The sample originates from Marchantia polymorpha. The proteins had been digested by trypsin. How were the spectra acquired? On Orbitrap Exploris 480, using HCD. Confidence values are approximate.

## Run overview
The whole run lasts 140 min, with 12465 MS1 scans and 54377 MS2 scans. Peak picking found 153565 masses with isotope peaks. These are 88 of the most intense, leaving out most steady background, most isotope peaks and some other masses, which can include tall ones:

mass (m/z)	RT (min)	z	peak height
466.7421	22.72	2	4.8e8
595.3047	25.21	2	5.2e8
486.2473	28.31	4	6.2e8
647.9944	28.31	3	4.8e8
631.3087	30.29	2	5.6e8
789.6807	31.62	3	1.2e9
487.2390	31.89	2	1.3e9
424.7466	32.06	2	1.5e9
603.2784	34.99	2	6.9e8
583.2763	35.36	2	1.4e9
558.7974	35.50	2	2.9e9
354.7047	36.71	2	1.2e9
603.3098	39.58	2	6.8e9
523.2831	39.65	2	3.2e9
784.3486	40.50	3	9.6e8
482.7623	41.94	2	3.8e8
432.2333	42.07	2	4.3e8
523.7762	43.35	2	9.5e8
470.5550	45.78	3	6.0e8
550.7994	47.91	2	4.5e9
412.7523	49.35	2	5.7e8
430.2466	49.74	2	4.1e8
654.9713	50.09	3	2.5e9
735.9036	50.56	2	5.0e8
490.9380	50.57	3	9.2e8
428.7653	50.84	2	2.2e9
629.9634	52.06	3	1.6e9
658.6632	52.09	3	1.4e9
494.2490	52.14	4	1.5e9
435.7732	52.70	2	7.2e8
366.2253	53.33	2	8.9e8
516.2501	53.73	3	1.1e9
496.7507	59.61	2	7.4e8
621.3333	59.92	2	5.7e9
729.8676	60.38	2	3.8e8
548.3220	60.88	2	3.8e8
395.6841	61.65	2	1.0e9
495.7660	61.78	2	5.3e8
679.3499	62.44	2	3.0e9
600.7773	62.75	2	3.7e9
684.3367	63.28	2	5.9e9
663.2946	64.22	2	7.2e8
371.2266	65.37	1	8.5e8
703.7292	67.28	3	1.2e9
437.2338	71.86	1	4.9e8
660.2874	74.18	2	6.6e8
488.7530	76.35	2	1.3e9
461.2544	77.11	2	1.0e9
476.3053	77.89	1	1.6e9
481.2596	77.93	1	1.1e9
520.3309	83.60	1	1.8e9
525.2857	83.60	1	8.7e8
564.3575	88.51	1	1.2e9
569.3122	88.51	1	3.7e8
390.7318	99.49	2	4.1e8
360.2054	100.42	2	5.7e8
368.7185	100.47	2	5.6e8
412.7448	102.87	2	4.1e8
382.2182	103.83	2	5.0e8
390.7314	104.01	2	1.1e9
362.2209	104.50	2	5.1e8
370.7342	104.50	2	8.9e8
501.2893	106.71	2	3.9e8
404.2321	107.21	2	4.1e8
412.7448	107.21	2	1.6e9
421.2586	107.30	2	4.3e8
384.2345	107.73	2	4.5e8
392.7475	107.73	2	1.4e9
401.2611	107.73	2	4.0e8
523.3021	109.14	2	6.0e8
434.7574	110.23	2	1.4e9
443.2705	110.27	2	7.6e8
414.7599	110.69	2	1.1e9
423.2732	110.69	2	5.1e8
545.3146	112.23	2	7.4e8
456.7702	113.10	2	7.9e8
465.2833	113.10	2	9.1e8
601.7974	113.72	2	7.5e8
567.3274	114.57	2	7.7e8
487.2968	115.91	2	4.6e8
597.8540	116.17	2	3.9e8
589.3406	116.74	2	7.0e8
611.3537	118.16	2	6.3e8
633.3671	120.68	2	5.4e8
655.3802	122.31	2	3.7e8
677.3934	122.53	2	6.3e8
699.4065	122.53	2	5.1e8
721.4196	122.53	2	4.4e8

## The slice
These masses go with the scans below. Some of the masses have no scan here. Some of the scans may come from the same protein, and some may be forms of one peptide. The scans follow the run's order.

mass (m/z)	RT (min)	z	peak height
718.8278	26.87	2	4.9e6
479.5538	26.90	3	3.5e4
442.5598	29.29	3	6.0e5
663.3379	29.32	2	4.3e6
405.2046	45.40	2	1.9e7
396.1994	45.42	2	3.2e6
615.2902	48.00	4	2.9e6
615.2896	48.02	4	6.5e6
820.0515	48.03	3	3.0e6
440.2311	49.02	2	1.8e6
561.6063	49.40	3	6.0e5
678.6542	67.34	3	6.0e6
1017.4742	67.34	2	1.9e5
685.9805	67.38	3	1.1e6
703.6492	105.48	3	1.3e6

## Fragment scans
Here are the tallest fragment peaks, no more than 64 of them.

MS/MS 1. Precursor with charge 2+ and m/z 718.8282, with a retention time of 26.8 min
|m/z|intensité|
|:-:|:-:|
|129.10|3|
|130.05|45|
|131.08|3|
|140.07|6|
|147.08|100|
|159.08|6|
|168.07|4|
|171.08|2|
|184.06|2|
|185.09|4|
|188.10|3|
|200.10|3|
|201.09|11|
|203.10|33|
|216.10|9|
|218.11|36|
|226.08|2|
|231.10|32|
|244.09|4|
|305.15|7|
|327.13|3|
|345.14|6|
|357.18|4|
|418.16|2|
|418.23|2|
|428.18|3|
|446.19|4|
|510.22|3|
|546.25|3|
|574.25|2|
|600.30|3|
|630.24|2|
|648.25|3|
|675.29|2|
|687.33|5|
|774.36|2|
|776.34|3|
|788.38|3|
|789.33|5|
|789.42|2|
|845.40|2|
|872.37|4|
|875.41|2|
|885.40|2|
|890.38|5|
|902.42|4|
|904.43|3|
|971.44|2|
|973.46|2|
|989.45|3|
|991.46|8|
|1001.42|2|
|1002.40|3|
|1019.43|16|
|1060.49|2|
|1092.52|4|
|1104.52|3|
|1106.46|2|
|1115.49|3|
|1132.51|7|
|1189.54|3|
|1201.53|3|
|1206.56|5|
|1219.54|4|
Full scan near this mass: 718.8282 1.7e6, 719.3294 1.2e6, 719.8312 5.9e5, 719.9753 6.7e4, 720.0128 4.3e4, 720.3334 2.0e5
Peak labels:
y1-17 130.05
int SA-28 131.08
y1 147.08
int SA 159.08
int NT-28 188.10
y2-18 200.10
y2-17 201.09
a2 203.10
int NT 216.10
y2 218.11
int EN-18 226.08
b2 231.10
int EN 244.09
y3 305.15
b3-18 327.13
b3 345.14
int NEL 357.18
int NTSD 418.16
y4 418.23
b4-18 428.18
b4 446.19
b9^2+ 510.22
b6-18 630.24
b6 648.25
b7 776.34
y7 789.42
b8-18 872.37
b8 890.38
y8 904.43
y9-18 973.46
y9 991.46
b9-18 1001.42
b9-17 1002.40
b9 1019.43
y10 1092.52
a10 1104.52
b10-17 1115.49
b10 1132.51
y11-17 1189.54
b11-18 1201.53
y11 1206.56
b11 1219.54
First choice: TENTSDKNELSAQ (99%)
From: Uncharacterized protein (AXG93_163s1270, A0A176VCA7)

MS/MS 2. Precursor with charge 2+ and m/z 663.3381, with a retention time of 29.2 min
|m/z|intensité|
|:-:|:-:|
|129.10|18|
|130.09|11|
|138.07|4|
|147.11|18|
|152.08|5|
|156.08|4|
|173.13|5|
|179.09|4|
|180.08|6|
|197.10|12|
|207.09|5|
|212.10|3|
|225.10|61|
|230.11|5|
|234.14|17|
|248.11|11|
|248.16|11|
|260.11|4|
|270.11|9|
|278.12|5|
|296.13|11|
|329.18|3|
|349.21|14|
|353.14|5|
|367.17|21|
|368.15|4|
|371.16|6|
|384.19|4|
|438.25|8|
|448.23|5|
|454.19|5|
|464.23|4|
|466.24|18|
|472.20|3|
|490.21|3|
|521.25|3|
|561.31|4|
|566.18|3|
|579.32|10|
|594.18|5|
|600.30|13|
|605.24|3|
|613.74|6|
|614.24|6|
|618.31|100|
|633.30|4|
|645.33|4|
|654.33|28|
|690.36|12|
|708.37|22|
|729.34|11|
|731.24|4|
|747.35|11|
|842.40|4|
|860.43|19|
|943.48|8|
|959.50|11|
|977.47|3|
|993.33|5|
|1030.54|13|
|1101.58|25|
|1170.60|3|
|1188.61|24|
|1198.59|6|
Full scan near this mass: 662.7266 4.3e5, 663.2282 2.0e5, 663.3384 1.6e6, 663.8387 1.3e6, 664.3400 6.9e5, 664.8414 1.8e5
Peak labels:
y1-18 129.10
y1-17 130.09
y1 147.11
a2 197.10
b2-18 207.09
int SAA-18 212.10
b2 225.10
int SAA 230.11
y2 248.16
int PGD 270.11
b3-18 278.12
b3 296.13
int SAAV 329.18
y3 349.21
b4 367.17
int PGDT 371.16
a5 438.25
b5-18 448.23
y4 464.23
b5 466.24
int PGDTT 472.20
y5 521.25
b6-18 561.31
b6 579.32
y6-18 600.30
y6 618.31
precursor-18^2+ 654.33
b7-18 690.36
b7 708.37
y7-18 729.34
y7 747.35
y8 860.43
y9 959.50
b10 977.47
y10 1030.54
y11 1101.58
y12-18 1170.60
y12 1188.61
First choice: HSAAVLEPGDTTK (99%)
From: Uncharacterized protein (AXG93_163s1270, A0A176VCA7)

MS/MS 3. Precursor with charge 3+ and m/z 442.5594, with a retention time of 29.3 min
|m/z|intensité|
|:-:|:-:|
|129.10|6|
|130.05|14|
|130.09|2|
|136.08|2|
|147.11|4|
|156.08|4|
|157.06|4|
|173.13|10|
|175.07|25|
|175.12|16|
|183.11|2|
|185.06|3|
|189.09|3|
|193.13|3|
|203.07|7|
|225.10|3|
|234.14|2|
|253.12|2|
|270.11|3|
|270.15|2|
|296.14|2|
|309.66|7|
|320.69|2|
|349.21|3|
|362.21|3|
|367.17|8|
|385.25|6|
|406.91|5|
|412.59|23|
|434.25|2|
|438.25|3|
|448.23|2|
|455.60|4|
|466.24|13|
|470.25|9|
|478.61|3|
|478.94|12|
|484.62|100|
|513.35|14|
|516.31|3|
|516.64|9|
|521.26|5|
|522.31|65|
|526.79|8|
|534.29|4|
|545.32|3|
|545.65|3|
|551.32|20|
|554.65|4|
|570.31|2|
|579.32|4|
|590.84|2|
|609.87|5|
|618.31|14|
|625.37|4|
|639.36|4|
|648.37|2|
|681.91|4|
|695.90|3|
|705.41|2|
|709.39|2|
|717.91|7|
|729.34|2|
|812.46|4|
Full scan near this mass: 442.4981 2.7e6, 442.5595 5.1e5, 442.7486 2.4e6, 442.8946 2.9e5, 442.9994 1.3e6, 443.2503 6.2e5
Same neutral mass as scan 2, at another charge and at about the same time. Recurring here: scan 2's b3, b4, b5, b6, y1, y3, y5 and y6.
Peak labels:
y1-18 129.10
y1-17 130.09
y1 147.11
b2 225.10
b3 296.14
y6^2+ 309.66
y3 349.21
b4 367.17
a5 438.25
b5-18 448.23
b5 466.24
y5 521.26
b6 579.32
y6 618.31
y7-18 729.34
First choice: HSAAVLEPGDTTK (90%)
From: Uncharacterized protein (AXG93_163s1270, A0A176VCA7)

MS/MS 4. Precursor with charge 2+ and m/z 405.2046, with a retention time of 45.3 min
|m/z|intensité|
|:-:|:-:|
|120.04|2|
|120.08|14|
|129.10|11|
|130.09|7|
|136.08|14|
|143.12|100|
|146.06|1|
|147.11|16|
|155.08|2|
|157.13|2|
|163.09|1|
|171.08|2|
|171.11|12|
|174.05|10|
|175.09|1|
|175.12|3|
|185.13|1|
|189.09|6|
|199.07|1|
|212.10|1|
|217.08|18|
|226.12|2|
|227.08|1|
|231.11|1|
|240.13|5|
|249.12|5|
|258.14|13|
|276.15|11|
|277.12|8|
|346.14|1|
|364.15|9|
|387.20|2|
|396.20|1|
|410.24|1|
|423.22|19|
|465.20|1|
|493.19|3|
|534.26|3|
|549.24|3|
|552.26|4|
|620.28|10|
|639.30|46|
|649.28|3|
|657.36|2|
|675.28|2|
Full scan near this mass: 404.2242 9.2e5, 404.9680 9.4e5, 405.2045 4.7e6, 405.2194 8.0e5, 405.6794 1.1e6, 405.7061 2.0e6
Peak labels:
imm. F 120.08
y1-18 129.10
y1-17 130.09
a2 143.12
y1 147.11
b2 171.11
int SE-28 189.09
int SE-18 199.07
int SE 217.08
b3-18 240.13
int EF-28 249.12
b3 258.14
y2 276.15
int EF 277.12
int SEF 364.15
precursor-18^2+ 396.20
y3 423.22
int SEFE 493.19
b5 534.26
y4 552.26
y5 639.30
First choice: GLSEFEK (95%)
From: Uncharacterized protein (AXG93_163s1270, A0A176VCA7)

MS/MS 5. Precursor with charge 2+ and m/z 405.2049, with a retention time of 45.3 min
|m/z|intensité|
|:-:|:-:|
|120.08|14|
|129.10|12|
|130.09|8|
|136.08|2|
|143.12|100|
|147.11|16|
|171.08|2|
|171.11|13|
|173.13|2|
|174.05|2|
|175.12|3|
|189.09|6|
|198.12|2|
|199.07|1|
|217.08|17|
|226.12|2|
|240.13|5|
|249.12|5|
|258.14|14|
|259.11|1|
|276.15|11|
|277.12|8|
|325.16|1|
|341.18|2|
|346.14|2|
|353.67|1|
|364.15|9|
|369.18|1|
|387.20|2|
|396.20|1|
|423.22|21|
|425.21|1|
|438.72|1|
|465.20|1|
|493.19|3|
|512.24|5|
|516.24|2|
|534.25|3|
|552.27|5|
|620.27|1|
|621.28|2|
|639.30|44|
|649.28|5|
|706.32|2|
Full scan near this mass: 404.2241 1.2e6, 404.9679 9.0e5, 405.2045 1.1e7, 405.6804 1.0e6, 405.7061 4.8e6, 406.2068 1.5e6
Same precursor as scan 4 and at about the same time. Shared peaks include that scan's b2, b3, b5, y1, y2, y3, y4 and y5.
Peak labels:
imm. F 120.08
y1-18 129.10
y1-17 130.09
a2 143.12
y1 147.11
b2 171.11
int SE-28 189.09
int SE-18 199.07
int SE 217.08
b3-18 240.13
int EF-28 249.12
b3 258.14
int EF-18 259.11
y2 276.15
int EF 277.12
int SEF-18 346.14
int SEF 364.15
b4-18 369.18
precursor-18^2+ 396.20
y3 423.22
int SEFE 493.19
b5-18 516.24
b5 534.25
y4 552.27
y5-18 621.28
y5 639.30
First choice: GLSEFEK (99%)
From: Uncharacterized protein (AXG93_163s1270, A0A176VCA7)

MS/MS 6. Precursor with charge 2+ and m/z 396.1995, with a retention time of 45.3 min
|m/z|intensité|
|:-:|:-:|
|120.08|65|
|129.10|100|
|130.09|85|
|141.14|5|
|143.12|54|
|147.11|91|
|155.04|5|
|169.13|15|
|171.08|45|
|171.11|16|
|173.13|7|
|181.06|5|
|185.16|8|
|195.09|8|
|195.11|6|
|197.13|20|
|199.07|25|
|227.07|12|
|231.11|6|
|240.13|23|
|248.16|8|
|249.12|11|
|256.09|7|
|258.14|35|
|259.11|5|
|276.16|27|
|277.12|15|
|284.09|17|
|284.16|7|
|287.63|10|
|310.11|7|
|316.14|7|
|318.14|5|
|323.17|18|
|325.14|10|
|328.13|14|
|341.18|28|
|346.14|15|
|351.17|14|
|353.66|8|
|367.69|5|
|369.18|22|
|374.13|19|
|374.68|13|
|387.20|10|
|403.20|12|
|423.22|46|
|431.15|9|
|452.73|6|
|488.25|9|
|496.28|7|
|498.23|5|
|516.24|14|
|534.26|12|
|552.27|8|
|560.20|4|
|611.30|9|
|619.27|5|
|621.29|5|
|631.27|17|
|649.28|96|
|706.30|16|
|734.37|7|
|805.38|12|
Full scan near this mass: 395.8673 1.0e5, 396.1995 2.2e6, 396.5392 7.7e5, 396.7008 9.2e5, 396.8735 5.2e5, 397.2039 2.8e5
Relative to scan 4, this peptide measures about 18.01 Da lighter. The peaks in common include that scan's b2, y1, y2, y3 and y4. Shifted by that mass: scan 4's b3 to 240.13, b5 to 516.24, y5 to 621.29.
Peak labels:
imm. F 120.08
y1-18 129.10
y1-17 130.09
a2 143.12
y1 147.11
int S[-18.0106]E-28 171.08
b2 171.11
int S[-18.0106]E-18 181.06
int S[-18.0106]E 199.07
b3 240.13
int EF-28 249.12
y2-18 258.14
int EF-18 259.11
y2 276.16
int EF 277.12
int S[-18.0106]EF-18 328.13
a4 341.18
int S[-18.0106]EF 346.14
b4-18 351.17
y6^2+ 367.69
b4 369.18
precursor-18^2+ 387.20
y3 423.22
a5 488.25
b5-18 498.23
b5 516.24
y4-18 534.26
y4 552.27
y5 621.29
y6 734.37
First choice: GLS[-18.0106]EFEK (90%)
From: Uncharacterized protein (AXG93_163s1270, A0A176VCA7)

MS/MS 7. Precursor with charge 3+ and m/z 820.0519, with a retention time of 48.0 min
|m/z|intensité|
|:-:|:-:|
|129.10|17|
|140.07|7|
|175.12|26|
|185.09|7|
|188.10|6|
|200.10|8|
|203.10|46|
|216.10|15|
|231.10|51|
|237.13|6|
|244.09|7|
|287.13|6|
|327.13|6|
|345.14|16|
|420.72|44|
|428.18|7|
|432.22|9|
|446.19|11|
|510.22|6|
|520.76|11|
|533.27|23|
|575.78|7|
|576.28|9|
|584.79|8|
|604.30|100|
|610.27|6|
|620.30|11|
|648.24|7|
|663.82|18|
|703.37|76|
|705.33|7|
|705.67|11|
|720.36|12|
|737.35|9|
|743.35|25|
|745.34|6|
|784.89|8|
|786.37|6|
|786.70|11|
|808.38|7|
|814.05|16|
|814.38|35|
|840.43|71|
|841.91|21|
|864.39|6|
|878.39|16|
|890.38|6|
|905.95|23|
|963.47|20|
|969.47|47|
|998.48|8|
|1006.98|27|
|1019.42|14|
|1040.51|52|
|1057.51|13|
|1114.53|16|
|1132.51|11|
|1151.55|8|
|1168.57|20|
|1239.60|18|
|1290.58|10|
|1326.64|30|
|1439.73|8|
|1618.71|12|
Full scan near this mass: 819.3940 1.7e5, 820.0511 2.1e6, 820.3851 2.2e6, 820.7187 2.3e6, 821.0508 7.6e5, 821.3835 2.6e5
Compared with scan 1, this peptide measures about 1021.49 Da heavier. Recurring here: scan 1's b2, b3, b4, b6, b8, b9, b9^2+ and b10. Moved by the same mass: that scan's y1 to 1168.57 (y10 here), y2 to 1239.60 (y11 here), y3 to 1326.64 (y12 here), y4 to 1439.73 (y13 here).
Peak labels:
y1 175.12
int NT-28 188.10
int AQ 200.10
a2 203.10
int NT 216.10
b2 231.10
int HV 237.13
int EN 244.09
y2-17 287.13
b3-18 327.13
b3 345.14
y7^2+ 420.72
b4-18 428.18
y3 432.22
b4 446.19
b9^2+ 510.22
y9^2+ 520.76
y4 533.27
y10-18^2+ 575.78
y10-17^2+ 576.28
y10^2+ 584.79
y5 604.30
b11^2+ 610.27
y11^2+ 620.30
b6 648.24
y12^2+ 663.82
y6 703.37
y13^2+ 720.36
y20^3+ 743.35
b14^2+ 745.34
y14^2+ 784.89
y21^3+ 786.37
y21^3+ 13C 786.70
precursor-18^3+ 814.05
precursor-17^3+ 814.38
y7 840.43
y15^2+ 841.91
b16^2+ 878.39
b8 890.38
y16^2+ 905.95
y17^2+ 963.47
y8 969.47
y18-17^2+ 998.48
y18^2+ 1006.98
b9 1019.42
y9 1040.51
y19^2+ 1057.51
y20^2+ 1114.53
b10 1132.51
y10-17 1151.55
y10 1168.57
y11 1239.60
b12 1290.58
y12 1326.64
y13 1439.73
b15 1618.71
First choice: TENTSDKNELSAQAEHVATQER (99%)
From: Uncharacterized protein (AXG93_163s1270, A0A176VCA7)

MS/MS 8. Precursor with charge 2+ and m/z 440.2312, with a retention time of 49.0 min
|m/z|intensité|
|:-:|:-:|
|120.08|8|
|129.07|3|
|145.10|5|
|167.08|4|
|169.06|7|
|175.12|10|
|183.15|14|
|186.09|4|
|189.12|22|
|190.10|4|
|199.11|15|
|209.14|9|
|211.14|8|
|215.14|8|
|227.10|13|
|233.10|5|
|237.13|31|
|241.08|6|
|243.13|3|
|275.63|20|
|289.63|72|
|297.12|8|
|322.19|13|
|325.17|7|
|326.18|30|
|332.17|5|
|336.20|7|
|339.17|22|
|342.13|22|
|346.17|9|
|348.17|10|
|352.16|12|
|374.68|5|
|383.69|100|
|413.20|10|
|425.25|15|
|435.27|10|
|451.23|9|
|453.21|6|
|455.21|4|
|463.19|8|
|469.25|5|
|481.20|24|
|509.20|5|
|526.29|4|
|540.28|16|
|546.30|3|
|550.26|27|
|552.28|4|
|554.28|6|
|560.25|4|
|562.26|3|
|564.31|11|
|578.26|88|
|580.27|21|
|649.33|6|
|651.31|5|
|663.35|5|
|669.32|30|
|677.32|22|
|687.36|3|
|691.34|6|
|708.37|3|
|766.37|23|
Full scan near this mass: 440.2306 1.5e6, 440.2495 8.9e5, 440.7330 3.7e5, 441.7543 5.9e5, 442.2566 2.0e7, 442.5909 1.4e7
Peak labels:
a2 183.15
y2 189.12
b2 211.14
y3 326.18
int VHV 336.20
int PED 342.13
b6^2+ 346.17
int DVH 352.16
y7-18^2+ 374.68
y7^2+ 383.69
y4 425.25
int DVHV 451.23
b4 455.21
int EDVH 481.20
a5 526.29
y5 540.28
b5 554.28
int PEDVH 578.26
y6-18 651.31
a6 663.35
y6 669.32
int PEDVHV 677.32
b6 691.34
y7 766.37
First choice: LPEDVHVA (99%)
From: Uncharacterized protein (AXG93_163s1270, A0A176VCA7)

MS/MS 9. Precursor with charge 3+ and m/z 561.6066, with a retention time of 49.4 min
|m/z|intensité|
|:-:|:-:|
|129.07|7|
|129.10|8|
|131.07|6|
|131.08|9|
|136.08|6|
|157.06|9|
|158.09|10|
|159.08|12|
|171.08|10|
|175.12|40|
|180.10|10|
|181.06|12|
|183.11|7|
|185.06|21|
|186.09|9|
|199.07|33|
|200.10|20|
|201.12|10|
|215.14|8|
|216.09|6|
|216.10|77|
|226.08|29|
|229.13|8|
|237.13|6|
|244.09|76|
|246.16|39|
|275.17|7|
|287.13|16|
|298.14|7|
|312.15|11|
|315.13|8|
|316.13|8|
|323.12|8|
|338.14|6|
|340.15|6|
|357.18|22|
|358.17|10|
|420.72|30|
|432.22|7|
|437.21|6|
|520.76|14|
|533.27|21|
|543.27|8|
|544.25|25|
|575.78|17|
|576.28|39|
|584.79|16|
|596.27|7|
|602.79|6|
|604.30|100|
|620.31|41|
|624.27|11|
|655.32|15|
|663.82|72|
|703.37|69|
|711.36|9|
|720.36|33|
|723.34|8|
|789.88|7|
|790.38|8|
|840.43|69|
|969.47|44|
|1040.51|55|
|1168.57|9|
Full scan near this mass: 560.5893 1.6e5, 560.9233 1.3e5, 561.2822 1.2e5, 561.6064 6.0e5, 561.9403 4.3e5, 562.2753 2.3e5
Relative to scan 7, this peptide measures about 775.34 Da lighter. Recurring here: scan 7's y8, y9, y9^2+, y10, y10^2+, y11^2+, y12^2+ and y13^2+. Shifted by that mass: that scan's b9 to 244.09 (b2 here), b10 to 357.18 (b3 here).
Peak labels:
int SA-28 131.08
y1-17 158.09
int SA 159.08
y1 175.12
int LS-18 183.11
int AQ 200.10
int LS 201.12
a2 216.10
b2-18 226.08
int HV 237.13
b2 244.09
y2-17 287.13
int AEH 338.14
b3-17 340.15
b3 357.18
int SAQA 358.17
y7^2+ 420.72
y3 432.22
int AEHV 437.21
y9^2+ 520.76
y4 533.27
b11^2+ 575.78
y10-17^2+ 576.28
y10^2+ 584.79
y5 604.30
y11^2+ 620.31
y12-17^2+ 655.32
y12^2+ 663.82
y6 703.37
y13-18^2+ 711.36
y13^2+ 720.36
y7 840.43
y8 969.47
y9 1040.51
y10 1168.57
First choice: NELSAQAEHVATQER (99%)
From: Uncharacterized protein (AXG93_163s1270, A0A176VCA7)

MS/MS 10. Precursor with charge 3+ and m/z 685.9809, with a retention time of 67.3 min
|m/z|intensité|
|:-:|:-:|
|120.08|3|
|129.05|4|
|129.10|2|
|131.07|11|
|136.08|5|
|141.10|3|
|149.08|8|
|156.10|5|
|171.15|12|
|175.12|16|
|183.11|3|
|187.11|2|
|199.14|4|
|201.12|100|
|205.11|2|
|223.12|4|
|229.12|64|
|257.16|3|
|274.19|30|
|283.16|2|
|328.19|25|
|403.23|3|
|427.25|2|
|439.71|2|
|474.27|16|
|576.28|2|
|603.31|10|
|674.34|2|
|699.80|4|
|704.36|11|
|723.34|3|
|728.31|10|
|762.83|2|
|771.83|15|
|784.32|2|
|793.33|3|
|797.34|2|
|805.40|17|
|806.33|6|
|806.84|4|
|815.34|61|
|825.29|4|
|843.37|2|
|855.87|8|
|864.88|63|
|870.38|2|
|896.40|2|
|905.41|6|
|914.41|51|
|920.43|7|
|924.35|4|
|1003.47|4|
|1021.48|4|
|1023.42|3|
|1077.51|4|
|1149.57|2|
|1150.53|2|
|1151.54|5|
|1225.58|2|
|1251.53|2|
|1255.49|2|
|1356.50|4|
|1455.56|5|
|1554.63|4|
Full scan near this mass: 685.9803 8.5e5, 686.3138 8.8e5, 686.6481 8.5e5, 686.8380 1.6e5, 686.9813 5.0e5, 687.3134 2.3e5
Peak labels:
int VV-28 171.15
y1 175.12
int VS 187.11
int VV 199.14
a2 201.12
b2 229.12
y2-17 257.16
y2 274.19
b3 328.19
y3 403.23
b4 427.25
y4 474.27
y5 603.31
y12^2+ 699.80
y6 704.36
y13^2+ 728.31
y14-18^2+ 762.83
y14^2+ 771.83
y7 805.40
y15-17^2+ 806.84
y15^2+ 815.34
y16-18^2+ 855.87
y16^2+ 864.88
y17-18^2+ 905.41
y17^2+ 914.41
y8 920.43
y9-18 1003.47
y9 1021.48
b12 1251.53
First choice: DIVVSSGPEETDTTEAEVR + a sodium ion in place of a proton (+21.982 Da) (site open) (90%)
From: Uncharacterized protein (AXG93_163s1270, A0A176VCA7)

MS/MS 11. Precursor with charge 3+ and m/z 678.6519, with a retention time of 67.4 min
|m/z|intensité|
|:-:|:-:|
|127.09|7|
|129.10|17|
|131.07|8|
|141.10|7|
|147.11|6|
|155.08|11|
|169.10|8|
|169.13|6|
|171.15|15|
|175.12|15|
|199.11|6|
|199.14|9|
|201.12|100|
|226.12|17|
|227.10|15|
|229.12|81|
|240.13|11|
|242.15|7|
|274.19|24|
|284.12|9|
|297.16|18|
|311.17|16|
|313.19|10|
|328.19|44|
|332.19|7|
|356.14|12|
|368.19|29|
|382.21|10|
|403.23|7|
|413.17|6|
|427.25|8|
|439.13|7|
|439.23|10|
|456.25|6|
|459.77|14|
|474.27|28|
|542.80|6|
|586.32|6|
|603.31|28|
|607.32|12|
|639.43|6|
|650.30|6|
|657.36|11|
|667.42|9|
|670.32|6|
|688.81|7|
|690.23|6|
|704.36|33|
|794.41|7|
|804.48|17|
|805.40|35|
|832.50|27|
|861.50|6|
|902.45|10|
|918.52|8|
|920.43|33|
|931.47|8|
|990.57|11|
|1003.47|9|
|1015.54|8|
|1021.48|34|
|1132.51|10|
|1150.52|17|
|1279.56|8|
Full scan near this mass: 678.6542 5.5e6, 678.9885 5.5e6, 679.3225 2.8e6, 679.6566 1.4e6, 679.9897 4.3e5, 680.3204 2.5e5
Compared with scan 10, this peptide measures about 21.99 Da lighter. Shared peaks include that scan's y2, y3, y4, y5, y6, y7, y8 and y9. Moved by the same mass, divided by the ion's charge: that scan's y12^2+ to 688.81.
Peak labels:
int GP-28 127.09
int GP 155.08
int VV-28 171.15
y1 175.12
int PE-28 199.11
int VV 199.14
a2 201.12
int PE 227.10
b2 229.12
y2 274.19
int GPE 284.12
b3 328.19
int PEE 356.14
y3 403.23
int GPEE 413.17
b4 427.25
y4 474.27
y5 603.31
y12^2+ 688.81
y6 704.36
y7 805.40
y8 920.43
y9-18 1003.47
y9 1021.48
y10-18 1132.51
y10 1150.52
y11 1279.56
First choice: DIVVSSGPEETDTTEAEVR (99%)
From: Uncharacterized protein (AXG93_163s1270, A0A176VCA7)

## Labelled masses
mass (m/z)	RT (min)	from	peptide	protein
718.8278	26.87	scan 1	TENTSDKNELSAQ	Uncharacterized protein (A0A176VCA7)
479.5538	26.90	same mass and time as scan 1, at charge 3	TENTSDKNELSAQ	Uncharacterized protein (A0A176VCA7)
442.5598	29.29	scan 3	HSAAVLEPGDTTK	Uncharacterized protein (A0A176VCA7)
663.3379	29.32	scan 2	HSAAVLEPGDTTK	Uncharacterized protein (A0A176VCA7)
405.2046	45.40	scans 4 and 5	GLSEFEK	Uncharacterized protein (A0A176VCA7)
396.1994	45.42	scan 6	GLS[-18.0106]EFEK	Uncharacterized protein (A0A176VCA7)
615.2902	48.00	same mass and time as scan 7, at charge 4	TENTSDKNELSAQAEHVATQER	Uncharacterized protein (A0A176VCA7)
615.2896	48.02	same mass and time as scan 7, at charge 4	TENTSDKNELSAQAEHVATQER	Uncharacterized protein (A0A176VCA7)
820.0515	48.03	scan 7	TENTSDKNELSAQAEHVATQER	Uncharacterized protein (A0A176VCA7)
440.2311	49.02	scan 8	LPEDVHVA	Uncharacterized protein (A0A176VCA7)
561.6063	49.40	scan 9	NELSAQAEHVATQER	Uncharacterized protein (A0A176VCA7)
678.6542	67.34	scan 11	DIVVSSGPEETDTTEAEVR	Uncharacterized protein (A0A176VCA7)
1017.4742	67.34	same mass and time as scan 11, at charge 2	DIVVSSGPEETDTTEAEVR	Uncharacterized protein (A0A176VCA7)
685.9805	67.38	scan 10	DIVVSSGPEETDTTEAEVR with a sodium ion in place of a proton (+21.982 Da) (unlocalised)	Uncharacterized protein (A0A176VCA7)
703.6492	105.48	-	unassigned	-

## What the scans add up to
- Scans 1, 2, 3, 4, 5, 6, 7, 8, 9, 10 and 11: 7 peptides of Uncharacterized protein (AXG93_163s1270, A0A176VCA7). These scans cover residues 378-385 and 484-544 of its 1384 residues.